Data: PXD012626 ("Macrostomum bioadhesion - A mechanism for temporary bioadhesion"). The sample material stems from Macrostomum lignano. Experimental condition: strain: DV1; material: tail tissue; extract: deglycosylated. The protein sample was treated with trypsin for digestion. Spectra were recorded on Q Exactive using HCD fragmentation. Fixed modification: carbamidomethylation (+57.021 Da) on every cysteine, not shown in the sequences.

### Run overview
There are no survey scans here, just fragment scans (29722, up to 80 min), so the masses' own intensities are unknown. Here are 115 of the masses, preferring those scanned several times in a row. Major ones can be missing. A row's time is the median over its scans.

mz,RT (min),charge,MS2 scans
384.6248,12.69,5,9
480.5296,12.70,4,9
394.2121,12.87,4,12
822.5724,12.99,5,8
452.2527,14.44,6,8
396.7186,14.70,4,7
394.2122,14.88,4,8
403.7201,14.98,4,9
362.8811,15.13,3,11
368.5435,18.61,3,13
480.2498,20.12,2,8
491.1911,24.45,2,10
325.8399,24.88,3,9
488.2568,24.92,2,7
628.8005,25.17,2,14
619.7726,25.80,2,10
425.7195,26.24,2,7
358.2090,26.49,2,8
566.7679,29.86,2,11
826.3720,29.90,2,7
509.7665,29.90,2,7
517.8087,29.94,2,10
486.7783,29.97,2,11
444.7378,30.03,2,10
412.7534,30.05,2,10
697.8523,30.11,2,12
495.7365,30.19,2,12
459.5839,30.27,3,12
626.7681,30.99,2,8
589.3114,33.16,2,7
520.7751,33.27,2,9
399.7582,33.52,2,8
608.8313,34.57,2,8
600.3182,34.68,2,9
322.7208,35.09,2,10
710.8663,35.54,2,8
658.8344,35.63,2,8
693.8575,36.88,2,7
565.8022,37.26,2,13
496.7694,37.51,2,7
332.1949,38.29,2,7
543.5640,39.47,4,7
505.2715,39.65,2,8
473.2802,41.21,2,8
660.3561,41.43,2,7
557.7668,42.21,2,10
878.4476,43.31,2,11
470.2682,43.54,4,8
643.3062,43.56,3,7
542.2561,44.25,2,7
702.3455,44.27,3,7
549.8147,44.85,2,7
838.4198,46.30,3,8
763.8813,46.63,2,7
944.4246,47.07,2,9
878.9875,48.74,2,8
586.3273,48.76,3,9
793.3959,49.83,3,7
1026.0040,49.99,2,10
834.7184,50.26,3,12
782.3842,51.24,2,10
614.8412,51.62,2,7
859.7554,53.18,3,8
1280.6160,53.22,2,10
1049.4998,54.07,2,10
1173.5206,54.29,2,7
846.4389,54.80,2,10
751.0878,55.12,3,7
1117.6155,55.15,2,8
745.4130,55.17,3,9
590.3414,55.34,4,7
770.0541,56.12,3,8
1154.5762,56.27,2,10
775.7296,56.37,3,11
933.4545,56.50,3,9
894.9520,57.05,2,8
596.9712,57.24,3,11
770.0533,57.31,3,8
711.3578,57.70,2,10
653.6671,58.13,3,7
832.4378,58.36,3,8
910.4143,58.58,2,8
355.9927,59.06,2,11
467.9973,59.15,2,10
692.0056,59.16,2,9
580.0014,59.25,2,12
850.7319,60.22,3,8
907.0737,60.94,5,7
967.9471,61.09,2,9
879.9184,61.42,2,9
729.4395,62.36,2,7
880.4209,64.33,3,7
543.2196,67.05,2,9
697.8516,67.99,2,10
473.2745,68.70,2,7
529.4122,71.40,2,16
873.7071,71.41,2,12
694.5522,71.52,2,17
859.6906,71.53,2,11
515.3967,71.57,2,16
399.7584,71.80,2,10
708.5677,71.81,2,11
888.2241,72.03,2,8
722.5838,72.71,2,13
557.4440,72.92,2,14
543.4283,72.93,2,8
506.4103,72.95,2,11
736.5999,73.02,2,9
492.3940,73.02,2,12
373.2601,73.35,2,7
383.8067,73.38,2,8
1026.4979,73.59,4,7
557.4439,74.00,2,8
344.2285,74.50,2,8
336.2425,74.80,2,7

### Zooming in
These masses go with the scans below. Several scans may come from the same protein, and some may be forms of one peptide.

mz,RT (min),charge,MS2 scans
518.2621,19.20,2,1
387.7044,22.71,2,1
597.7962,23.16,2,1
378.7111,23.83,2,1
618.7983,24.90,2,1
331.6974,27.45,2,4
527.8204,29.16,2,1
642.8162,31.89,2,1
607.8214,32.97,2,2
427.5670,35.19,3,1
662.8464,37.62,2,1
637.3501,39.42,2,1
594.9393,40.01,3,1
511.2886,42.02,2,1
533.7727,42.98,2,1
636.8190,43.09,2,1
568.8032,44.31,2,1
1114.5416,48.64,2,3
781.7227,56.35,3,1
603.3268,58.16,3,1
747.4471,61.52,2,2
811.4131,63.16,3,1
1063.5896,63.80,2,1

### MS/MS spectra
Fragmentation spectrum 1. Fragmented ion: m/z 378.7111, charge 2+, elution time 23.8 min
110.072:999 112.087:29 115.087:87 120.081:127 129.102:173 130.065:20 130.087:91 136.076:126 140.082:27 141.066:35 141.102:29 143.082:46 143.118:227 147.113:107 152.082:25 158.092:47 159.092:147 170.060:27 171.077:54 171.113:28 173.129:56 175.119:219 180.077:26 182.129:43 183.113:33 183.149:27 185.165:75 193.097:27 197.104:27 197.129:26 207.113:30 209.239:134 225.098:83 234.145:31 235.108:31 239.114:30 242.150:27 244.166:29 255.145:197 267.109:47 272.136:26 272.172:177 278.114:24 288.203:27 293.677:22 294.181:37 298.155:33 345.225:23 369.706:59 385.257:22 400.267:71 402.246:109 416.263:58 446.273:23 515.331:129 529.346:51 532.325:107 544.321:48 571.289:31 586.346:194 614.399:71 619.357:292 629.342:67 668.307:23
ID: not identified

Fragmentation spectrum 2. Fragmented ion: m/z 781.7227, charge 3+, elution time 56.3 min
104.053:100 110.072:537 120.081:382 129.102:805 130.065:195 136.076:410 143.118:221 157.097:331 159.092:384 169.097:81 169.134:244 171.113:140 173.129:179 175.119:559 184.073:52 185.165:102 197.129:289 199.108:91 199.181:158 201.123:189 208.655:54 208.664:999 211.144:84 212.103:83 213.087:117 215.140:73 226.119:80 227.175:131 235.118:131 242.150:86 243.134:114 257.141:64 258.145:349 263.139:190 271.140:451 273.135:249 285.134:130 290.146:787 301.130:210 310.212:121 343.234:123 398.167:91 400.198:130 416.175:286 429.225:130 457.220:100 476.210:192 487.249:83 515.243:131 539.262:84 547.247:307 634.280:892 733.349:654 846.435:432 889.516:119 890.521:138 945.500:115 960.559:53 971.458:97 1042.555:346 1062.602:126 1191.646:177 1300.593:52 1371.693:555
ID: GVNWVMFHPTMPVIVSAADDR via the M+1 peak (secure, 99%)
Source protein: Coatomer subunit alpha (A0A1I8HE13)
Fragment ions:
104.053 100 imm M
110.072 537 imm H
120.081 382 imm F
129.102 805 a2
130.065 195 n/a
136.076 410 n/a
143.118 221 n/a
157.097 331 b2
159.092 384 imm W
169.097 81 n/a
169.134 244 internal PV-CO
171.113 140 internal PT-CO
173.129 179 n/a
175.119 559 y1
184.073 52 n/a
185.165 102 n/a
197.129 289 internal PV
199.108 91 internal PT
199.181 158 n/a
201.123 189 n/a
208.655 54 n/a
208.664 999 n/a
211.144 84 n/a
212.103 83 n/a
213.087 117 n/a
215.140 73 n/a
226.119 80 n/a
227.175 131 n/a
235.118 131 internal HP
242.150 86 n/a
243.134 114 n/a
257.141 64 internal FH-CO
258.145 349 internal VSA
263.139 190 n/a
271.140 451 b3
273.135 249 internal NW-CO
285.134 130 internal FH
290.146 787 y2
301.130 210 internal NW
310.212 121 internal PVI
343.234 123 n/a
398.167 91 n/a
400.198 130 internal VNW
416.175 286 internal MFH
429.225 130 a4
457.220 100 b4
476.210 192 y4
487.249 83 n/a
515.243 131 internal VMFH
539.262 84 b5-NH3
547.247 307 y5
634.280 892 y6
733.349 654 y7
846.435 432 y8
889.516 119 n/a
890.521 138 n/a
945.500 115 y9
960.559 53 n/a
971.458 97 b8
1042.555 346 y10
1062.602 126 n/a
1191.646 177 n/a
1300.593 52 b11
1371.693 555 y13

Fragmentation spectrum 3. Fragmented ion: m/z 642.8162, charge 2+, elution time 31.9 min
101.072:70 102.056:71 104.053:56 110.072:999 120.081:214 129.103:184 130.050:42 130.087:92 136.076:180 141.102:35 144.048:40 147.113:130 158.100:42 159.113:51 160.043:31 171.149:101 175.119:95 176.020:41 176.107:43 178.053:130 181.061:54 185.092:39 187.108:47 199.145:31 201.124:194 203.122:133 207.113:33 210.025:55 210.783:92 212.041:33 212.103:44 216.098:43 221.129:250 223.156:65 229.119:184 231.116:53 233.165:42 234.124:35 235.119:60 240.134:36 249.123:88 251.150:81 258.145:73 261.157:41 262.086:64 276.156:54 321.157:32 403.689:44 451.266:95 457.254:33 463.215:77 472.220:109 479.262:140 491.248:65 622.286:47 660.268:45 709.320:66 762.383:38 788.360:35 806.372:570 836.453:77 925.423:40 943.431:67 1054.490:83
ID: DLLHPSMSQEK (secure, 99%)
Source protein: a variant or close relative of 40S ribosomal protein S27 (BOX15_Mlig010863g2, A0A267DET7)
Fragment ions:
101.072 70 imm Q
102.056 71 imm E
104.053 56 imm M
110.072 999 imm H
120.081 214 n/a
129.103 184 y1-H2O
130.050 42 n/a
130.087 92 y1-NH3
136.076 180 n/a
141.102 35 n/a
144.048 40 n/a
147.113 130 y1
158.100 42 n/a
159.113 51 n/a
160.043 31 n/a
171.149 101 n/a
175.119 95 n/a
176.020 41 n/a
176.107 43 n/a
178.053 130 n/a
181.061 54 n/a
185.092 39 internal PS
187.108 47 n/a
199.145 31 n/a
201.124 194 a2
203.122 133 n/a
207.113 33 n/a
210.025 55 n/a
210.783 92 n/a
212.041 33 n/a
212.103 44 n/a
216.098 43 internal SQ
221.129 250 n/a
223.156 65 internal LH-CO
229.119 184 b2
231.116 53 n/a
233.165 42 n/a
234.124 35 n/a
235.119 60 internal HP
240.134 36 n/a
249.123 88 n/a
251.150 81 internal LH
258.145 73 y2-H2O
261.157 41 n/a
262.086 64 n/a
276.156 54 y2
321.157 32 n/a
403.689 44 y7^2
451.266 95 a4
457.254 33 n/a
463.215 77 y8-H2O^2
472.220 109 y8^2
479.262 140 b4
491.248 65 y4
622.286 47 y5
660.268 45 internal PSMSQE
709.320 66 y6
762.383 38 n/a
788.360 35 y7-H2O
806.372 570 y7
836.453 77 n/a
925.423 40 y8-H2O
943.431 67 y8
1054.490 83 n/a

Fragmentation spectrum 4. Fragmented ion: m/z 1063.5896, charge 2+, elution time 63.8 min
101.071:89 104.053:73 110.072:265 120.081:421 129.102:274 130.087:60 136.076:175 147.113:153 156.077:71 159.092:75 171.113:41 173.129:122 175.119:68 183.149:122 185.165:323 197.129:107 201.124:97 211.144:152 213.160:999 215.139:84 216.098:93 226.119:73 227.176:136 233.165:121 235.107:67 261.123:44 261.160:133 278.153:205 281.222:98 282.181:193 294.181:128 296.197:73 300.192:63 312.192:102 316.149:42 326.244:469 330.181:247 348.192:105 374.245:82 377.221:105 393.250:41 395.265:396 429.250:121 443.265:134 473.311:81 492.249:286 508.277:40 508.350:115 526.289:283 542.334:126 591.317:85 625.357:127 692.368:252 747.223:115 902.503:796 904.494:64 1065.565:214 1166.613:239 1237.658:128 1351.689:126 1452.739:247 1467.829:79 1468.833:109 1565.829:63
ID: VLLFSITNATYPITVDVMK via the M+1 peak (secure, 99%)
Source protein: RRM domain-containing protein (A0A1I8G7M4)
Fragment ions:
101.071 89 n/a
104.053 73 imm M
110.072 265 n/a
120.081 421 imm F
129.102 274 y1-H2O
130.087 60 y1-NH3
136.076 175 imm Y
147.113 153 y1
156.077 71 n/a
159.092 75 n/a
171.113 41 n/a
173.129 122 internal SI-CO
175.119 68 n/a
183.149 122 internal PI-CO
185.165 323 a2
197.129 107 internal IT-H2O
201.124 97 internal SI
211.144 152 internal PI
213.160 999 b2
215.139 84 internal IT
216.098 93 internal TN
226.119 73 n/a
227.176 136 internal LL
233.165 121 internal LF-CO
235.107 67 internal FS
261.123 44 y2-NH3
261.160 133 internal LF
278.153 205 y2
281.222 98 n/a
282.181 193 n/a
294.181 128 internal PIT-H2O
296.197 73 n/a
300.192 63 n/a
312.192 102 internal PIT
316.149 42 internal TVD
326.244 469 b3
330.181 247 internal LFS-H2O
348.192 105 internal LFS
374.245 82 internal LLF
377.221 105 y3
393.250 41 n/a
395.265 396 n/a
429.250 121 n/a
443.265 134 n/a
473.311 81 b4
492.249 286 y4
508.277 40 n/a
508.350 115 n/a
526.289 283 internal PITVD
542.334 126 b5-H2O
591.317 85 y5
625.357 127 internal PITVDV
692.368 252 y6
747.223 115 n/a
902.503 796 y8
904.494 64 n/a
1065.565 214 y9
1166.613 239 y10
1237.658 128 y11
1351.689 126 y12
1452.739 247 y13
1467.829 79 n/a
1468.833 109 n/a
1565.829 63 y14

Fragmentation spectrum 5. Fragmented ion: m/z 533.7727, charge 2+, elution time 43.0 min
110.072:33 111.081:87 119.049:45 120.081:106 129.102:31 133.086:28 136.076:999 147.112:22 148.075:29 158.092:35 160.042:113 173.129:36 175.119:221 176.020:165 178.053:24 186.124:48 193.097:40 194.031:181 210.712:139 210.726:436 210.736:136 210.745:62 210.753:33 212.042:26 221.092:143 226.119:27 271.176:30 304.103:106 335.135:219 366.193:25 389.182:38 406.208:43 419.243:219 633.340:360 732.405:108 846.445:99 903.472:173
ID: YGNVVDMLR (secure, 99%)
Source protein: RRM domain-containing protein (A0A1I8G7M4)
Fragment ions:
110.072 33 n/a
111.081 87 n/a
119.049 45 n/a
120.081 106 n/a
129.102 31 n/a
133.086 28 n/a
136.076 999 imm Y
147.112 22 n/a
148.075 29 n/a
158.092 35 y1-NH3
160.042 113 n/a
173.129 36 n/a
175.119 221 y1
176.020 165 n/a
178.053 24 n/a
186.124 48 n/a
193.097 40 a2
194.031 181 n/a
210.712 139 n/a
210.726 436 n/a
210.736 136 n/a
210.745 62 n/a
210.753 33 n/a
212.042 26 n/a
221.092 143 b2
226.119 27 n/a
271.176 30 y2-NH3
304.103 106 n/a
335.135 219 b3
366.193 25 n/a
389.182 38 n/a
406.208 43 n/a
419.243 219 y3
633.340 360 y5
732.405 108 y6
846.445 99 y7
903.472 173 y8

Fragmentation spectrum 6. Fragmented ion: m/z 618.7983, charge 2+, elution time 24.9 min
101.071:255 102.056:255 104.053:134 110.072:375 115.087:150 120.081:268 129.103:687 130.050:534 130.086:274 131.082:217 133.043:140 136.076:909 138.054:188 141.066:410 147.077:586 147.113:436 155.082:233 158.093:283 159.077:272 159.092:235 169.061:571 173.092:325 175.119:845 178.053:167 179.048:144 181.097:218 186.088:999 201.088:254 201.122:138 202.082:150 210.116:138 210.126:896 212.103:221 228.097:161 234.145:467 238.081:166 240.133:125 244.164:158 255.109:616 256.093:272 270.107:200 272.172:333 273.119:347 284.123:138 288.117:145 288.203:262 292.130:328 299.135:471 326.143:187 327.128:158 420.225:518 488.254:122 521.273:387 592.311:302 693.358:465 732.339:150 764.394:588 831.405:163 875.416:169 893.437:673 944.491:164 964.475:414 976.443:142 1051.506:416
ID: ANSAEATATWSK (secure, 99%)
Source protein: a variant or close relative of non-specific serine/threonine protein kinase (BOX15_Mlig034205g2, A0A267F857)
Fragment ions:
101.071 255 n/a
102.056 255 imm E
104.053 134 n/a
110.072 375 n/a
115.087 150 n/a
120.081 268 n/a
129.103 687 y1-H2O
130.050 534 n/a
130.086 274 y1-NH3
131.082 217 internal SA-CO
133.043 140 n/a
136.076 909 n/a
138.054 188 n/a
141.066 410 internal SA-H2O
147.077 586 n/a
147.113 436 y1
155.082 233 internal AT-H2O
158.093 283 a2
159.077 272 internal SA
159.092 235 imm W
169.061 571 b2-NH3
173.092 325 internal AT
175.119 845 n/a
178.053 167 n/a
179.048 144 n/a
181.097 218 n/a
186.088 999 b2
201.088 254 internal AE
201.122 138 n/a
202.082 150 internal NS
210.116 138 n/a
210.126 896 n/a
212.103 221 n/a
228.097 161 n/a
234.145 467 y2
238.081 166 n/a
240.133 125 n/a
244.164 158 n/a
255.109 616 b3-H2O
256.093 272 b3-NH3
270.107 200 internal SAE-H2O
272.172 333 n/a
273.119 347 b3
284.123 138 n/a
288.117 145 internal SAE
288.203 262 n/a
292.130 328 n/a
299.135 471 n/a
326.143 187 b4-H2O
327.128 158 b4-NH3
420.225 518 y3
488.254 122 n/a
521.273 387 y4
592.311 302 y5
693.358 465 y6
732.339 150 n/a
764.394 588 y7
831.405 163 n/a
875.416 169 n/a
893.437 673 y8
944.491 164 n/a
964.475 414 y9
976.443 142 n/a
1051.506 416 y10

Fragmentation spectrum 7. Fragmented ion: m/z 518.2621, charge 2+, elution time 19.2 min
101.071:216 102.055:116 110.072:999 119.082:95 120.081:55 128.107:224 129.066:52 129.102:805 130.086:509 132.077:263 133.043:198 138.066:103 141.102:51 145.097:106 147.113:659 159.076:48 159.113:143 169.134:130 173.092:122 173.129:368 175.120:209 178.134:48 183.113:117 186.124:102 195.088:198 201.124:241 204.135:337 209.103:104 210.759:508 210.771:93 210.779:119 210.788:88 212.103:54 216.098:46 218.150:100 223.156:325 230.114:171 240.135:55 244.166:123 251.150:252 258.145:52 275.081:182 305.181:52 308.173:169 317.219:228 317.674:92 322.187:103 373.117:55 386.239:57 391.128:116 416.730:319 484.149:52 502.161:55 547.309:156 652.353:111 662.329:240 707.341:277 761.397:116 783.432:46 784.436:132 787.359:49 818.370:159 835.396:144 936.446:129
ID: VTQCTEIGK (secure, 99%)
Source protein: Coatomer subunit alpha (A0A1I8HE13)
Fragment ions:
101.071 216 imm Q
102.055 116 imm E
110.072 999 n/a
119.082 95 n/a
120.081 55 n/a
128.107 224 n/a
129.066 52 n/a
129.102 805 y1-H2O
130.086 509 y1-NH3
132.077 263 n/a
133.043 198 imm C(cam)
138.066 103 n/a
141.102 51 n/a
145.097 106 n/a
147.113 659 y1
159.076 48 n/a
159.113 143 n/a
169.134 130 n/a
173.092 122 n/a
173.129 368 a2
175.120 209 n/a
178.134 48 n/a
183.113 117 b2-H2O
186.124 102 y2-H2O
195.088 198 n/a
201.124 241 b2
204.135 337 y2
209.103 104 n/a
210.759 508 n/a
210.771 93 n/a
210.779 119 n/a
210.788 88 n/a
212.103 54 n/a
216.098 46 n/a
218.150 100 n/a
223.156 325 n/a
230.114 171 n/a
240.135 55 n/a
244.166 123 n/a
251.150 252 n/a
258.145 52 n/a
275.081 182 n/a
305.181 52 n/a
308.173 169 n/a
317.219 228 y3
317.674 92 n/a
322.187 103 n/a
373.117 55 internal CTE-H2O
386.239 57 n/a
391.128 116 internal CTE
416.730 319 n/a
484.149 52 n/a
502.161 55 n/a
547.309 156 y5
652.353 111 n/a
662.329 240 n/a
707.341 277 y6
761.397 116 n/a
783.432 46 n/a
784.436 132 n/a
787.359 49 n/a
818.370 159 y7-NH3
835.396 144 y7
936.446 129 y8

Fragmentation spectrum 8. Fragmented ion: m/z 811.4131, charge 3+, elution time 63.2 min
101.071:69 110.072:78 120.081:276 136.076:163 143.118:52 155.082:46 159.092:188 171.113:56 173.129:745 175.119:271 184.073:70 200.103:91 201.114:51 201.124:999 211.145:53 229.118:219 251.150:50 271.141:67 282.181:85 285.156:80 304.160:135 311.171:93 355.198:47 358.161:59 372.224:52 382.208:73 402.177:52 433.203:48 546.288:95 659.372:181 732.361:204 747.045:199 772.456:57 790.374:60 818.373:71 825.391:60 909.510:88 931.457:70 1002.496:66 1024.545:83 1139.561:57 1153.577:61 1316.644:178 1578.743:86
ID: SLAGAVNGLADFYEDHLLLEER (secure, 99%)
Source protein: Hemerythrin domain-containing protein (A0A1I8F7Y1)
Fragment ions:
101.071 69 n/a
110.072 78 imm H
120.081 276 imm F
136.076 163 imm Y
143.118 52 internal AV-CO
155.082 46 n/a
159.092 188 n/a
171.113 56 internal AV
173.129 745 a2
175.119 271 y1
184.073 70 n/a
200.103 91 internal AGA
201.114 51 n/a
201.124 999 b2
211.145 53 n/a
229.118 219 n/a
251.150 50 internal HL
271.141 67 internal VNG
282.181 85 n/a
285.156 80 internal AVN
304.160 135 y2
311.171 93 b4-H2O
355.198 47 n/a
358.161 59 n/a
372.224 52 n/a
382.208 73 b5-H2O
402.177 52 n/a
433.203 48 y3
546.288 95 y4
659.372 181 y5
732.361 204 y11^2
747.045 199 n/a
772.456 57 y6
790.374 60 n/a
818.373 71 n/a
825.391 60 y13^2
909.510 88 y7
931.457 70 n/a
1002.496 66 n/a
1024.545 83 y8
1139.561 57 n/a
1153.577 61 y9
1316.644 178 y10
1578.743 86 y12
Looks chimeric with: DIEFWLEETEHALDNQQTGR, 3+, precursor 811.05. Ions: 229.118 -> b2 | 358.161 -> b3 | 818.373 -> y7 | 931.457 -> y8 | 1002.496 -> y9 | 1139.561 -> y10

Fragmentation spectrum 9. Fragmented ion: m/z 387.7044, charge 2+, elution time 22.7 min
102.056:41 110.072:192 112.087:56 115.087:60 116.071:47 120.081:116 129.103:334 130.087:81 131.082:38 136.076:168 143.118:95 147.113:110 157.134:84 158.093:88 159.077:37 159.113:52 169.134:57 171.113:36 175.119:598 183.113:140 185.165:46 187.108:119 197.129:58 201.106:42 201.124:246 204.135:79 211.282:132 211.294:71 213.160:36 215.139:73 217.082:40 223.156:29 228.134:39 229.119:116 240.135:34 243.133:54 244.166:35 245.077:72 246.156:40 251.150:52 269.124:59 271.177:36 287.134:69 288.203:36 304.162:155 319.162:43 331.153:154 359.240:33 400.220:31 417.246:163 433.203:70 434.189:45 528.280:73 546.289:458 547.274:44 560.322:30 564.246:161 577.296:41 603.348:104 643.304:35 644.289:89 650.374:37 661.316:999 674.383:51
ID: LNIDDGK (probable, 95%)
Source protein: Bravo_FIGEY domain-containing protein (A0A1I8FX41)
Fragment ions:
102.056 41 n/a
110.072 192 n/a
112.087 56 n/a
115.087 60 n/a
116.071 47 n/a
120.081 116 n/a
129.103 334 y1-H2O
130.087 81 y1-NH3
131.082 38 n/a
136.076 168 n/a
143.118 95 n/a
147.113 110 y1
157.134 84 n/a
158.093 88 n/a
159.077 37 n/a
159.113 52 n/a
169.134 57 n/a
171.113 36 n/a
175.119 598 n/a
183.113 140 n/a
185.165 46 n/a
187.108 119 y2-NH3
197.129 58 n/a
201.106 42 n/a
201.124 246 n/a
204.135 79 y2
211.282 132 n/a
211.294 71 n/a
213.160 36 n/a
215.139 73 n/a
217.082 40 n/a
223.156 29 n/a
228.134 39 b2
229.119 116 n/a
240.135 34 n/a
243.133 54 n/a
244.166 35 n/a
245.077 72 n/a
246.156 40 n/a
251.150 52 n/a
269.124 59 n/a
271.177 36 n/a
287.134 69 n/a
288.203 36 n/a
304.162 155 n/a
319.162 43 y3
331.153 154 n/a
359.240 33 n/a
400.220 31 n/a
417.246 163 n/a
433.203 70 n/a
434.189 45 y4
528.280 73 n/a
546.289 458 n/a
547.274 44 y5
560.322 30 n/a
564.246 161 n/a
577.296 41 n/a
603.348 104 n/a
643.304 35 y6-H2O
644.289 89 y6-NH3
650.374 37 n/a
661.316 999 y6
674.383 51 n/a

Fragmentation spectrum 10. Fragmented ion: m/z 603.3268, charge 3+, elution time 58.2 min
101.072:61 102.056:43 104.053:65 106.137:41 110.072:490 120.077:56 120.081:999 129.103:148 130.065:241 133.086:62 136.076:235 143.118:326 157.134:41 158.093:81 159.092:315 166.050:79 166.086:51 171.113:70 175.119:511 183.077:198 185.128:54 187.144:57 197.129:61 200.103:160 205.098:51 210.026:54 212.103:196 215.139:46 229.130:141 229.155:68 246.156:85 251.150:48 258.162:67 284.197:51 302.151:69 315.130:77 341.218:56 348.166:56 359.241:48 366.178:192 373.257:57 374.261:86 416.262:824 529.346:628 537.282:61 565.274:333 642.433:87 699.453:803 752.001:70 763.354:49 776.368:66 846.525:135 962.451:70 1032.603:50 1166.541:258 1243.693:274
ID: AQDLHPNWFGILGIAR (secure, 99%)
Source protein: non-specific serine/threonine protein kinase (BOX15_Mlig034205g2, A0A267F857)
Fragment ions:
101.072 61 imm Q
102.056 43 n/a
104.053 65 n/a
106.137 41 n/a
110.072 490 imm H
120.077 56 n/a
120.081 999 imm F
129.103 148 n/a
130.065 241 n/a
133.086 62 n/a
136.076 235 n/a
143.118 326 internal GI-CO
157.134 41 internal IA-CO
158.093 81 y1-NH3
159.092 315 imm W
166.050 79 n/a
166.086 51 n/a
171.113 70 internal GI
175.119 511 y1
183.077 198 b2-NH3
185.128 54 internal IA
187.144 57 n/a
197.129 61 n/a
200.103 160 b2
205.098 51 internal FG
210.026 54 n/a
212.103 196 internal PN
215.139 46 n/a
229.130 141 y2-NH3
229.155 68 n/a
246.156 85 y2
251.150 48 internal LH
258.162 67 n/a
284.197 51 internal GIL
302.151 69 n/a
315.130 77 b3
341.218 56 internal GILG
348.166 56 n/a
359.241 48 y3
366.178 192 internal DLH
373.257 57 n/a
374.261 86 n/a
416.262 824 y4
529.346 628 y5
537.282 61 a5
565.274 333 b5
642.433 87 y6
699.453 803 y7
752.001 70 n/a
763.354 49 n/a
776.368 66 b7
846.525 135 y8
962.451 70 b8
1032.603 50 y9
1166.541 258 b10
1243.693 274 y11

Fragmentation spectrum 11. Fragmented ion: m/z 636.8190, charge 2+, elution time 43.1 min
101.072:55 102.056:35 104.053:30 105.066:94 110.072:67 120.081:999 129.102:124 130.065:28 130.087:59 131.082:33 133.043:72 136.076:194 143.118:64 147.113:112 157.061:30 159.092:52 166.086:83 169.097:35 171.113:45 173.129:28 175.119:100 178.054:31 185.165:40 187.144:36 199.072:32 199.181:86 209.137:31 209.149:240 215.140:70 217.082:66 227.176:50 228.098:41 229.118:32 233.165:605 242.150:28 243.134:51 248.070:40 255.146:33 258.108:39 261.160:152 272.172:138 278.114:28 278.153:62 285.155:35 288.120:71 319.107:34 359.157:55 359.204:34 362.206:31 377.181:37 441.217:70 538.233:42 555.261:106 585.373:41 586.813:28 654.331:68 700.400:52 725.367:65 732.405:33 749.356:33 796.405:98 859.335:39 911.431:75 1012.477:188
ID: FLTDAAVNYMK (secure, 99%)
Source protein: Bravo_FIGEY domain-containing protein (A0A1I8FX41)
Fragment ions:
101.072 55 n/a
102.056 35 n/a
104.053 30 imm M
105.066 94 n/a
110.072 67 n/a
120.081 999 imm F
129.102 124 y1-H2O
130.065 28 n/a
130.087 59 y1-NH3
131.082 33 n/a
133.043 72 n/a
136.076 194 imm Y
143.118 64 internal AV-CO
147.113 112 y1
157.061 30 n/a
159.092 52 n/a
166.086 83 n/a
169.097 35 n/a
171.113 45 internal AV
173.129 28 n/a
175.119 100 n/a
178.054 31 n/a
185.165 40 n/a
187.144 36 internal LT-CO
199.072 32 internal TD-H2O
199.181 86 n/a
209.137 31 n/a
209.149 240 n/a
215.140 70 internal LT
217.082 66 internal TD
227.176 50 n/a
228.098 41 n/a
229.118 32 n/a
233.165 605 a2
242.150 28 internal AAV
243.134 51 n/a
248.070 40 n/a
255.146 33 n/a
258.108 39 internal DAA
261.160 152 b2
272.172 138 n/a
278.114 28 internal NY
278.153 62 y2
285.155 35 internal AVN
288.120 71 internal TDA
319.107 34 n/a
359.157 55 internal TDAA
359.204 34 n/a
362.206 31 b3
377.181 37 internal VNY
441.217 70 y3
538.233 42 y4-NH3
555.261 106 y4
585.373 41 n/a
586.813 28 n/a
654.331 68 y5
700.400 52 n/a
725.367 65 y6
732.405 33 n/a
749.356 33 n/a
796.405 98 y7
859.335 39 n/a
911.431 75 y8
1012.477 188 y9

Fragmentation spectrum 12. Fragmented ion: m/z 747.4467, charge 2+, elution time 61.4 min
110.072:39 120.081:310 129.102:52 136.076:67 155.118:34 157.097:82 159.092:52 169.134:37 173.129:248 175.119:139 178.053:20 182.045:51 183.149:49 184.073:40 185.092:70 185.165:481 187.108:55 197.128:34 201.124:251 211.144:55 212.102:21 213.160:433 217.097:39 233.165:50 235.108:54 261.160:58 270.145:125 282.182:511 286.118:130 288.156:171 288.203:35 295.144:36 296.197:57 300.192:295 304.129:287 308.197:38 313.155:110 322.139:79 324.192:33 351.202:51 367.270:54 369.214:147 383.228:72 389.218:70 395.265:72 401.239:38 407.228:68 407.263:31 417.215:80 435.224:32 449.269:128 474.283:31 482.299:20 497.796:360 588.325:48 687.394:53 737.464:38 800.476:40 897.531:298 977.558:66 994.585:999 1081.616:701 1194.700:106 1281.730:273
ID: VLSISPPLVNWLR (secure, 99%)
Source protein: non-specific serine/threonine protein kinase (BOX15_Mlig034205g2, A0A267F857)
Fragment ions:
110.072 39 n/a
120.081 310 n/a
129.102 52 n/a
136.076 67 n/a
155.118 34 n/a
157.097 82 internal SP-CO
159.092 52 imm W
169.134 37 n/a
173.129 248 internal LS-CO
175.119 139 y1
178.053 20 n/a
182.045 51 n/a
183.149 49 internal PL-CO
184.073 40 n/a
185.092 70 internal SP
185.165 481 a2
187.108 55 n/a
197.128 34 n/a
201.124 251 internal LS
211.144 55 internal PL
212.102 21 n/a
213.160 433 b2
217.097 39 n/a
233.165 50 n/a
235.108 54 n/a
261.160 58 n/a
270.145 125 internal SIS-H2O
282.182 511 b3-H2O
286.118 130 n/a
288.156 171 internal SIS
288.203 35 y2
295.144 36 n/a
296.197 57 n/a
300.192 295 b3
304.129 287 n/a
308.197 38 internal PPL
313.155 110 n/a
322.139 79 n/a
324.192 33 n/a
351.202 51 n/a
367.270 54 n/a
369.214 147 n/a
383.228 72 n/a
389.218 70 n/a
395.265 72 b4-H2O
401.239 38 internal LSIS
407.228 68 n/a
407.263 31 internal PPLV
417.215 80 n/a
435.224 32 n/a
449.269 128 y7^2
474.283 31 y3
482.299 20 b5-H2O
497.796 360 y8^2
588.325 48 y4
687.394 53 y5
737.464 38 n/a
800.476 40 y6
897.531 298 y7
977.558 66 y8-NH3
994.585 999 y8
1081.616 701 y9
1194.700 106 y10
1281.730 273 y11

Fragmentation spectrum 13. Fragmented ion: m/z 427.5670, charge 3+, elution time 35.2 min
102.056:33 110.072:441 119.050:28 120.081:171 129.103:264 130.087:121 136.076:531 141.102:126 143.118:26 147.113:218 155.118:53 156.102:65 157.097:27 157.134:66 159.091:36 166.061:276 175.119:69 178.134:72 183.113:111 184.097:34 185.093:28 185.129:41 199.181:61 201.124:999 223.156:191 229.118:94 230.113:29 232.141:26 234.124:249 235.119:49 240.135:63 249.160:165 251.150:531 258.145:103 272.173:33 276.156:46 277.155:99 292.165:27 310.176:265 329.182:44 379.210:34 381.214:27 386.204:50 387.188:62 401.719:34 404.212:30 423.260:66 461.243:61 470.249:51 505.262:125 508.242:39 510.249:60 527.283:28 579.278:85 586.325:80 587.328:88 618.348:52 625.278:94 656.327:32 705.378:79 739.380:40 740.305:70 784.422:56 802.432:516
ID: DLLHPSLTQEK (secure, 99%)
Source protein: 40S ribosomal protein S27 (BOX15_Mlig010863g2, A0A267DET7)
Fragment ions:
102.056 33 imm E
110.072 441 imm H
119.050 28 n/a
120.081 171 n/a
129.103 264 y1-H2O
130.087 121 y1-NH3
136.076 531 n/a
141.102 126 n/a
143.118 26 n/a
147.113 218 y1
155.118 53 n/a
156.102 65 n/a
157.097 27 internal PS-CO
157.134 66 n/a
159.091 36 n/a
166.061 276 n/a
175.119 69 n/a
178.134 72 n/a
183.113 111 n/a
184.097 34 n/a
185.093 28 internal PS
185.129 41 n/a
199.181 61 n/a
201.124 999 a2
223.156 191 internal LH-CO
229.118 94 b2
230.113 29 internal TQ
232.141 26 n/a
234.124 249 n/a
235.119 49 internal HP
240.135 63 b4^2
249.160 165 n/a
251.150 531 internal LH
258.145 103 y2-H2O
272.173 33 n/a
276.156 46 y2
277.155 99 n/a
292.165 27 n/a
310.176 265 n/a
329.182 44 n/a
379.210 34 n/a
381.214 27 n/a
386.204 50 y3-H2O
387.188 62 y3-NH3
401.719 34 y7^2
404.212 30 y3
423.260 66 n/a
461.243 61 n/a
470.249 51 y8^2
505.262 125 y4
508.242 39 n/a
510.249 60 n/a
527.283 28 internal PSLTQ
579.278 85 n/a
586.325 80 n/a
587.328 88 n/a
618.348 52 y5
625.278 94 n/a
656.327 32 internal PSLTQE
705.378 79 y6
739.380 40 n/a
740.305 70 n/a
784.422 56 y7-H2O
802.432 516 y7
Looks chimeric with: KESYAIYIYK, 3+, precursor 426.56. Ions: 310.176 -> y2 | 423.260 -> y3 | 508.242 -> b4 | 579.278 -> b5 | 586.325 -> y4

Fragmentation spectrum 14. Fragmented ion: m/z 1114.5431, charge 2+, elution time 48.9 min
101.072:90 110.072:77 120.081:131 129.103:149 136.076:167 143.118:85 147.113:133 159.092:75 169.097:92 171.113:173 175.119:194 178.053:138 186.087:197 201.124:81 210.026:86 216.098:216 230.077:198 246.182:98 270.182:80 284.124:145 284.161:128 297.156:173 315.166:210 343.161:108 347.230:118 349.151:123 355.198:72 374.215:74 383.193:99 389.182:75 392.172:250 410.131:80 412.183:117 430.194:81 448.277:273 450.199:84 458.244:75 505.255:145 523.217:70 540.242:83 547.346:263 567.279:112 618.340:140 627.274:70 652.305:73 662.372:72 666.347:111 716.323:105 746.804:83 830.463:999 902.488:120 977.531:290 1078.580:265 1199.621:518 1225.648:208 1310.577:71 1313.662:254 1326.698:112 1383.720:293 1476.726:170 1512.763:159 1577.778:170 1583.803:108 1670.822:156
ID: ANYTSLTYNPAENAVLLGCR via the M+1 peak (secure, 99%)
Source protein: Coatomer subunit alpha (A0A1I8HE13)
Fragment ions:
101.072 90 n/a
110.072 77 n/a
120.081 131 n/a
129.103 149 n/a
136.076 167 imm Y
143.118 85 n/a
147.113 133 n/a
159.092 75 n/a
169.097 92 n/a
171.113 173 n/a
175.119 194 y1
178.053 138 n/a
186.087 197 b2
201.124 81 n/a
210.026 86 n/a
216.098 216 n/a
230.077 198 n/a
246.182 98 n/a
270.182 80 n/a
284.124 145 n/a
284.161 128 n/a
297.156 173 n/a
315.166 210 n/a
343.161 108 n/a
347.230 118 n/a
349.151 123 b3
355.198 72 n/a
374.215 74 n/a
383.193 99 n/a
389.182 75 n/a
392.172 250 y3
410.131 80 n/a
412.183 117 internal NPAE
430.194 81 n/a
448.277 273 n/a
450.199 84 b4
458.244 75 n/a
505.255 145 y4
523.217 70 n/a
540.242 83 n/a
547.346 263 n/a
567.279 112 n/a
618.340 140 y5
627.274 70 n/a
652.305 73 n/a
662.372 72 n/a
666.347 111 n/a
716.323 105 n/a
746.804 83 n/a
830.463 999 n/a
902.488 120 y8
977.531 290 n/a
1078.580 265 n/a
1199.621 518 y11
1225.648 208 n/a
1310.577 71 n/a
1313.662 254 y12
1326.698 112 n/a
1383.720 293 n/a
1476.726 170 y13
1512.763 159 n/a
1577.778 170 y14
1583.803 108 n/a
1670.822 156 n/a

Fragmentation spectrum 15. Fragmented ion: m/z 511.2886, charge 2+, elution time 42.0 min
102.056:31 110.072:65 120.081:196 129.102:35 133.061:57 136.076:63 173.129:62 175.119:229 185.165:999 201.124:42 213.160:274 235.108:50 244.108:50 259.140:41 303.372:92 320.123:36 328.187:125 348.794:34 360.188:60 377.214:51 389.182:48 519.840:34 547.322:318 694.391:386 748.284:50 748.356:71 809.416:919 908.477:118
ID: LVDFGLTTR (secure, 99%)
Source protein: non-specific serine/threonine protein kinase (BOX15_Mlig034205g2, A0A267F857)
Fragment ions:
102.056 31 n/a
110.072 65 n/a
120.081 196 imm F
129.102 35 n/a
133.061 57 n/a
136.076 63 n/a
173.129 62 n/a
175.119 229 y1
185.165 999 a2
201.124 42 n/a
213.160 274 b2
235.108 50 n/a
244.108 50 n/a
259.140 41 y2-NH3
303.372 92 n/a
320.123 36 internal DFG
328.187 125 b3
348.794 34 n/a
360.188 60 y3-NH3
377.214 51 y3
389.182 48 n/a
519.840 34 n/a
547.322 318 y5
694.391 386 y6
748.284 50 n/a
748.356 71 n/a
809.416 919 y7
908.477 118 y8

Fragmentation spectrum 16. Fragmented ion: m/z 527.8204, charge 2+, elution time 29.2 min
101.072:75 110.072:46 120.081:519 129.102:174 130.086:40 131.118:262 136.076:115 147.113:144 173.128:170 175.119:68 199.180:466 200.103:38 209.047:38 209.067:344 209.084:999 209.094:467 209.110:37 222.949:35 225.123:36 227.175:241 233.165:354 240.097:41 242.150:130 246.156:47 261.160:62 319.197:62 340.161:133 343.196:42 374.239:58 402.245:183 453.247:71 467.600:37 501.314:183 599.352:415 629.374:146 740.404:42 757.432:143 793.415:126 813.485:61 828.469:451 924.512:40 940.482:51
ID: LLAQQVGVAR (probable, 95%)
Source protein: Coatomer subunit alpha (A0A1I8HE13)
Fragment ions:
101.072 75 imm Q
110.072 46 n/a
120.081 519 n/a
129.102 174 n/a
130.086 40 n/a
131.118 262 n/a
136.076 115 n/a
147.113 144 n/a
173.128 170 n/a
175.119 68 y1
199.180 466 a2
200.103 38 n/a
209.047 38 n/a
209.067 344 n/a
209.084 999 n/a
209.094 467 n/a
209.110 37 n/a
222.949 35 n/a
225.123 36 n/a
227.175 241 b2
233.165 354 n/a
240.097 41 n/a
242.150 130 n/a
246.156 47 y2
261.160 62 n/a
319.197 62 n/a
340.161 133 n/a
343.196 42 n/a
374.239 58 n/a
402.245 183 y4
453.247 71 n/a
467.600 37 n/a
501.314 183 y5
599.352 415 n/a
629.374 146 y6
740.404 42 y7-NH3
757.432 143 y7
793.415 126 n/a
813.485 61 n/a
828.469 451 y8
924.512 40 n/a
940.482 51 n/a

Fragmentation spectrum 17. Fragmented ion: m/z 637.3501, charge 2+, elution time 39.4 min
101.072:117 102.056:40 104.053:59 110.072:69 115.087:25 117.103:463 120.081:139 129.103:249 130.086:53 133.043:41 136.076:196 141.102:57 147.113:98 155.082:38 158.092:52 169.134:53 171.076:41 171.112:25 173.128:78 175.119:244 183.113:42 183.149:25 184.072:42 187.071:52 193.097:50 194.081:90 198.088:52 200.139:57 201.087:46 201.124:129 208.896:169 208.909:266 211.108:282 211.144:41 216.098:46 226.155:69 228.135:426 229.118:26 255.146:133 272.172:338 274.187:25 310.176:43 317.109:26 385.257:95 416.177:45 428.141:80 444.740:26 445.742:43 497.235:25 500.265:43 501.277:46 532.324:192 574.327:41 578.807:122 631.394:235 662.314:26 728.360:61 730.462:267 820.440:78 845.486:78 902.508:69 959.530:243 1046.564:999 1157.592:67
ID: VQSGGDVVFIPR (secure, 99%)
Source protein: Bravo_FIGEY domain-containing protein (A0A1I8FX41)
Fragment ions:
101.072 117 imm Q
102.056 40 n/a
104.053 59 n/a
110.072 69 n/a
115.087 25 n/a
117.103 463 n/a
120.081 139 imm F
129.103 249 n/a
130.086 53 n/a
133.043 41 n/a
136.076 196 n/a
141.102 57 n/a
147.113 98 n/a
155.082 38 n/a
158.092 52 y1-NH3
169.134 53 n/a
171.076 41 n/a
171.112 25 n/a
173.128 78 n/a
175.119 244 y1
183.113 42 n/a
183.149 25 internal IP-CO
184.072 42 n/a
187.071 52 n/a
193.097 50 n/a
194.081 90 n/a
198.088 52 internal QS-H2O
200.139 57 a2
201.087 46 n/a
201.124 129 n/a
208.896 169 n/a
208.909 266 n/a
211.108 282 b2-NH3
211.144 41 internal IP
216.098 46 internal QS
226.155 69 n/a
228.135 426 b2
229.118 26 n/a
255.146 133 y2-NH3
272.172 338 y2
274.187 25 n/a
310.176 43 n/a
317.109 26 internal SGGD
385.257 95 y3
416.177 45 n/a
428.141 80 n/a
444.740 26 n/a
445.742 43 n/a
497.235 25 n/a
500.265 43 n/a
501.277 46 n/a
532.324 192 y4
574.327 41 n/a
578.807 122 y11-H2O^2
631.394 235 y5
662.314 26 n/a
728.360 61 n/a
730.462 267 y6
820.440 78 n/a
845.486 78 y7
902.508 69 y8
959.530 243 y9
1046.564 999 y10
1157.592 67 y11-NH3

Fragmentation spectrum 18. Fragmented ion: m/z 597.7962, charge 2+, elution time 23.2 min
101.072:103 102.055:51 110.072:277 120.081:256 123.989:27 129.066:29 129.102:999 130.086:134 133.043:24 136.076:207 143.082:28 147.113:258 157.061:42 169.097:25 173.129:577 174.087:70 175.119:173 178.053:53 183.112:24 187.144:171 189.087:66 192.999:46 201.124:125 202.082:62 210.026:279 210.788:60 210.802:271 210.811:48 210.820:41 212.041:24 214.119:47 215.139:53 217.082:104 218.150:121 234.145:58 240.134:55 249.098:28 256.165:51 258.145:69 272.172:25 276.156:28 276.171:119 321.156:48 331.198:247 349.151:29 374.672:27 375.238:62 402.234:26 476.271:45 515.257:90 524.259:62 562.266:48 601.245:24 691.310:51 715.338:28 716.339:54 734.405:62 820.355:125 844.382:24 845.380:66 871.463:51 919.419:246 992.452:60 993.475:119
ID: FKVEECAPSK (secure, 99%)
Source protein: RRM domain-containing protein (A0A1I8G7M4)
Fragment ions:
101.072 103 n/a
102.055 51 imm E
110.072 277 n/a
120.081 256 imm F
123.989 27 n/a
129.066 29 n/a
129.102 999 y1-H2O
130.086 134 y1-NH3
133.043 24 imm C(cam)
136.076 207 n/a
143.082 28 n/a
147.113 258 y1
157.061 42 n/a
169.097 25 n/a
173.129 577 n/a
174.087 70 n/a
175.119 173 n/a
178.053 53 n/a
183.112 24 n/a
187.144 171 n/a
189.087 66 n/a
192.999 46 n/a
201.124 125 n/a
202.082 62 n/a
210.026 279 n/a
210.788 60 n/a
210.802 271 n/a
210.811 48 n/a
210.820 41 n/a
212.041 24 n/a
214.119 47 n/a
215.139 53 n/a
217.082 104 n/a
218.150 121 n/a
234.145 58 y2
240.134 55 n/a
249.098 28 n/a
256.165 51 n/a
258.145 69 n/a
272.172 25 n/a
276.156 28 n/a
276.171 119 b2
321.156 48 n/a
331.198 247 y3
349.151 29 n/a
374.672 27 n/a
375.238 62 b3
402.234 26 y4
476.271 45 n/a
515.257 90 y9-H2O^2
524.259 62 y9^2
562.266 48 y5
601.245 24 n/a
691.310 51 y6
715.338 28 n/a
716.339 54 n/a
734.405 62 n/a
820.355 125 y7
844.382 24 n/a
845.380 66 n/a
871.463 51 n/a
919.419 246 y8
992.452 60 n/a
993.475 119 n/a

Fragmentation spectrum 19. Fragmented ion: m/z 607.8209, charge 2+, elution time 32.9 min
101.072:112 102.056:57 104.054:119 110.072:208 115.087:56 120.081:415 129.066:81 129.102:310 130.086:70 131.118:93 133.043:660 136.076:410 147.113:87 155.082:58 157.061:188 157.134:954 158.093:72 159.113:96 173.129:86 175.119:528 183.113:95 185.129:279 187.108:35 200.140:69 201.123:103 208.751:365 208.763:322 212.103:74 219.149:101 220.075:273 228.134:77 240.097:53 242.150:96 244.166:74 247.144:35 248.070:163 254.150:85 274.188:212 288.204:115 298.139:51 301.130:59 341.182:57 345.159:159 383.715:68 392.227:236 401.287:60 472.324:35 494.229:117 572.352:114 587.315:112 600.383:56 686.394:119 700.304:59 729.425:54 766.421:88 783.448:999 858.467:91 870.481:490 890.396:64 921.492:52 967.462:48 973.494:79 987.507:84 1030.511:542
ID: AICSPNGNLLR (secure, 99%)
Source protein: RRM domain-containing protein (A0A1I8G7M4)
Fragment ions:
101.072 112 n/a
102.056 57 n/a
104.054 119 n/a
110.072 208 n/a
115.087 56 n/a
120.081 415 n/a
129.066 81 n/a
129.102 310 n/a
130.086 70 n/a
131.118 93 n/a
133.043 660 imm C(cam)
136.076 410 n/a
147.113 87 n/a
155.082 58 n/a
157.061 188 n/a
157.134 954 a2
158.093 72 y1-NH3
159.113 96 n/a
173.129 86 n/a
175.119 528 y1
183.113 95 n/a
185.129 279 b2
187.108 35 n/a
200.140 69 internal NL-CO
201.123 103 n/a
208.751 365 n/a
208.763 322 n/a
212.103 74 internal PN
219.149 101 n/a
220.075 273 internal CS-CO
228.134 77 internal NL
240.097 53 n/a
242.150 96 n/a
244.166 74 n/a
247.144 35 n/a
248.070 163 internal CS
254.150 85 n/a
274.188 212 n/a
288.204 115 y2
298.139 51 n/a
301.130 59 n/a
341.182 57 n/a
345.159 159 b3
383.715 68 y7-NH3^2
392.227 236 y7^2
401.287 60 y3
472.324 35 n/a
494.229 117 n/a
572.352 114 y5
587.315 112 n/a
600.383 56 n/a
686.394 119 y6
700.304 59 b7
729.425 54 n/a
766.421 88 y7-NH3
783.448 999 y7
858.467 91 n/a
870.481 490 y8
890.396 64 n/a
921.492 52 n/a
967.462 48 n/a
973.494 79 n/a
987.507 84 n/a
1030.511 542 y9

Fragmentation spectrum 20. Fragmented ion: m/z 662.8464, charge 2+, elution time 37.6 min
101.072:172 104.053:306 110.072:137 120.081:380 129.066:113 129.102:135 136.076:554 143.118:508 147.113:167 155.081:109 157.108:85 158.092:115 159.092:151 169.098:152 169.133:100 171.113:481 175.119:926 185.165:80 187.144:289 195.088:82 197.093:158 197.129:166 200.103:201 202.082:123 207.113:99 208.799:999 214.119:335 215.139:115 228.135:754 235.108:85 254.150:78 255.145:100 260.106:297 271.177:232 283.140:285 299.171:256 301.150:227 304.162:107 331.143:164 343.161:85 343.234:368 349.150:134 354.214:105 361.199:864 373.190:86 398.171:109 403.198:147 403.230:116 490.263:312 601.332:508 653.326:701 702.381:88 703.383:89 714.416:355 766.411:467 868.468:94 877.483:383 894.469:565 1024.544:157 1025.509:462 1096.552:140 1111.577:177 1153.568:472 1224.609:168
ID: VNSFYIGSNPVK (probable, 95%)
Source protein: RRM domain-containing protein (A0A1I8G7M4)
Fragment ions:
101.072 172 n/a
104.053 306 n/a
110.072 137 n/a
120.081 380 imm F
129.066 113 n/a
129.102 135 y1-H2O
136.076 554 imm Y
143.118 508 n/a
147.113 167 y1
155.081 109 n/a
157.108 85 n/a
158.092 115 n/a
159.092 151 n/a
169.098 152 n/a
169.133 100 n/a
171.113 481 n/a
175.119 926 n/a
185.165 80 n/a
187.144 289 n/a
195.088 82 n/a
197.093 158 b2-NH3
197.129 166 n/a
200.103 201 n/a
202.082 123 n/a
207.113 99 n/a
208.799 999 n/a
214.119 335 b2
215.139 115 n/a
228.135 754 n/a
235.108 85 n/a
254.150 78 n/a
255.145 100 n/a
260.106 297 n/a
271.177 232 n/a
283.140 285 b3-H2O
299.171 256 n/a
301.150 227 b3
304.162 107 n/a
331.143 164 internal NSF-H2O
343.161 85 n/a
343.234 368 y3
349.150 134 internal NSF
354.214 105 n/a
361.199 864 n/a
373.190 86 n/a
398.171 109 internal SFY
403.198 147 n/a
403.230 116 n/a
490.263 312 n/a
601.332 508 y6
653.326 701 n/a
702.381 88 n/a
703.383 89 n/a
714.416 355 y7
766.411 467 n/a
868.468 94 n/a
877.483 383 y8
894.469 565 n/a
1024.544 157 y9
1025.509 462 n/a
1096.552 140 n/a
1111.577 177 y10
1153.568 472 n/a
1224.609 168 n/a
Looks chimeric with: VAGAMQLYSVER, 2+, precursor 662.34. Ions: 171.113 -> b2 | 175.119 -> y1 | 228.135 -> b3 | 299.171 -> b4 | 304.162 -> y2 | 403.230 -> y3 | 490.263 -> y4 | 653.326 -> y5 | 766.411 -> y6 | 894.469 -> y7 | 1025.509 -> y8 | 1096.552 -> y9 | 1153.568 -> y10 | 1224.609 -> y11

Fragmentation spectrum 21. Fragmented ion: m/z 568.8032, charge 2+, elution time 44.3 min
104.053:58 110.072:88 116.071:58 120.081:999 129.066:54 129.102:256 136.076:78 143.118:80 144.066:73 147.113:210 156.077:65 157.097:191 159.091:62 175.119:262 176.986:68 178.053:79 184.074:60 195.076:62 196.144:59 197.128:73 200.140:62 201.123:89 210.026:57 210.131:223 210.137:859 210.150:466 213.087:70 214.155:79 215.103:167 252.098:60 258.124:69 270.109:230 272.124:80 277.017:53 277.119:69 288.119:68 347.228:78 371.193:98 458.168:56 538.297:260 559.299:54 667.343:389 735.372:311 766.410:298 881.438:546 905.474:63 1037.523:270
ID: VGVDVESYLR (secure, 99%)
Source protein: Bravo_FIGEY domain-containing protein (A0A1I8FX41)
Fragment ions:
104.053 58 n/a
110.072 88 n/a
116.071 58 n/a
120.081 999 n/a
129.066 54 n/a
129.102 256 a2
136.076 78 imm Y
143.118 80 n/a
144.066 73 n/a
147.113 210 n/a
156.077 65 n/a
157.097 191 b2
159.091 62 n/a
175.119 262 y1
176.986 68 n/a
178.053 79 n/a
184.074 60 n/a
195.076 62 n/a
196.144 59 n/a
197.128 73 n/a
200.140 62 n/a
201.123 89 n/a
210.026 57 n/a
210.131 223 n/a
210.137 859 n/a
210.150 466 n/a
213.087 70 n/a
214.155 79 n/a
215.103 167 n/a
252.098 60 n/a
258.124 69 n/a
270.109 230 n/a
272.124 80 internal GVD
277.017 53 n/a
277.119 69 n/a
288.119 68 n/a
347.228 78 n/a
371.193 98 b4
458.168 56 n/a
538.297 260 y4
559.299 54 n/a
667.343 389 y5
735.372 311 n/a
766.410 298 y6
881.438 546 y7
905.474 63 n/a
1037.523 270 y9

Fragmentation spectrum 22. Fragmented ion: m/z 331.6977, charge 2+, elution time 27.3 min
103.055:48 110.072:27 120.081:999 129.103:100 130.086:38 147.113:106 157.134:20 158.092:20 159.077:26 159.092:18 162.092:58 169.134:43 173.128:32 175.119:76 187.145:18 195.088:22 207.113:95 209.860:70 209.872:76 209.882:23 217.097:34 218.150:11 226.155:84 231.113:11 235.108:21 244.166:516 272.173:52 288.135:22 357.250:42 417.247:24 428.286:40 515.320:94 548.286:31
ID: unidentified

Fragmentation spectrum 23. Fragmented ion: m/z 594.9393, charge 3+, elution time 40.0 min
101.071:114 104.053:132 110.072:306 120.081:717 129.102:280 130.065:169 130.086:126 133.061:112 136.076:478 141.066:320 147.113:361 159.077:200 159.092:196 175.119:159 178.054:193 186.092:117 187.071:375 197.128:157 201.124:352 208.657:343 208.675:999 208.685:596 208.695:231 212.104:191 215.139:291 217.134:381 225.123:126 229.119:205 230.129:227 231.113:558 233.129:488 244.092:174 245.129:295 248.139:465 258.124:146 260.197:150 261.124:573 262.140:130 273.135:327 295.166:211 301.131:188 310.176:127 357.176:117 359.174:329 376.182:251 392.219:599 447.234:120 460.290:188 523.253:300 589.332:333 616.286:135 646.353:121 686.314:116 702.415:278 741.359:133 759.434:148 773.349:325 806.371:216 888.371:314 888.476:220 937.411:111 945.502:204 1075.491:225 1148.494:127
ID: none found

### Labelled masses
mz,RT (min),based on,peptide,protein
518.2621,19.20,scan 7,VTQCTEIGK,Coatomer subunit alpha (A0A1I8HE13)
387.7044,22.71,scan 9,LNIDDGK,Bravo_FIGEY domain-containing protein (A0A1I8FX41)
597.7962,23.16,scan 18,FKVEECAPSK,RRM domain-containing protein (A0A1I8G7M4)
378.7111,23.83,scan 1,unknown,-
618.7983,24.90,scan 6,ANSAEATATWSK,a variant or close relative of non-specific serine/threonine protein kinase (A0A267F857)
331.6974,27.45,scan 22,unknown,-
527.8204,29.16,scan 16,LLAQQVGVAR,Coatomer subunit alpha (A0A1I8HE13)
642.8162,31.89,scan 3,DLLHPSMSQEK,a variant or close relative of 40S ribosomal protein S27 (A0A267DET7)
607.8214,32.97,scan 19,AICSPNGNLLR,RRM domain-containing protein (A0A1I8G7M4)
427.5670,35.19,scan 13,DLLHPSLTQEK,40S ribosomal protein S27 (A0A267DET7)
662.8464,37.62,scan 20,VNSFYIGSNPVK,RRM domain-containing protein (A0A1I8G7M4)
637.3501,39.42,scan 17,VQSGGDVVFIPR,Bravo_FIGEY domain-containing protein (A0A1I8FX41)
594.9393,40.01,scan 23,unknown,-
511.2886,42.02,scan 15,LVDFGLTTR,non-specific serine/threonine protein kinase (A0A267F857)
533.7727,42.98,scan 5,YGNVVDMLR,RRM domain-containing protein (A0A1I8G7M4)
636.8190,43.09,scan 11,FLTDAAVNYMK,Bravo_FIGEY domain-containing protein (A0A1I8FX41)
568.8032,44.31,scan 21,VGVDVESYLR,Bravo_FIGEY domain-containing protein (A0A1I8FX41)
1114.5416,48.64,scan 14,ANYTSLTYNPAENAVLLGCR via the M+1 peak,Coatomer subunit alpha (A0A1I8HE13)
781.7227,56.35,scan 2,GVNWVMFHPTMPVIVSAADDR via the M+1 peak,Coatomer subunit alpha (A0A1I8HE13)
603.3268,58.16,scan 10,AQDLHPNWFGILGIAR,non-specific serine/threonine protein kinase (A0A267F857)
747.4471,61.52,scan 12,VLSISPPLVNWLR,non-specific serine/threonine protein kinase (A0A267F857)
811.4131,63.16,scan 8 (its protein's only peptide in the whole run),SLAGAVNGLADFYEDHLLLEER,Hemerythrin domain-containing protein (A0A1I8F7Y1) (rests on one peptide)
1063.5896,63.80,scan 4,VLLFSITNATYPITVDVMK via the M+1 peak,RRM domain-containing protein (A0A1I8G7M4)

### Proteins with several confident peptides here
- Scans 2, 7, 14 and 16: 4 peptides of Coatomer subunit alpha (A0A1I8HE13). These scans cover residues 217-237, 371-390, 956-965 and 1220-1228 of its 1241 residues.
- Scans 3 and 13: 2 peptides of 40S ribosomal protein S27 (BOX15_Mlig010863g2, A0A267DET7) or of its close relatives.
- Scans 4, 5, 18, 19 and 20: 5 peptides of RRM domain-containing protein (A0A1I8G7M4). These scans cover residues 8-17, 40-48, 74-85 and 169-198 of its 792 residues.
- Scans 6, 10, 12 and 15: 4 peptides of non-specific serine/threonine protein kinase (BOX15_Mlig034205g2, A0A267F857) or of its close relatives.
- Scans 9, 11, 17 and 21: 4 peptides of Bravo_FIGEY domain-containing protein (A0A1I8FX41). These scans cover residues 202-212, 290-296, 600-611 and 653-662 of its 925 residues.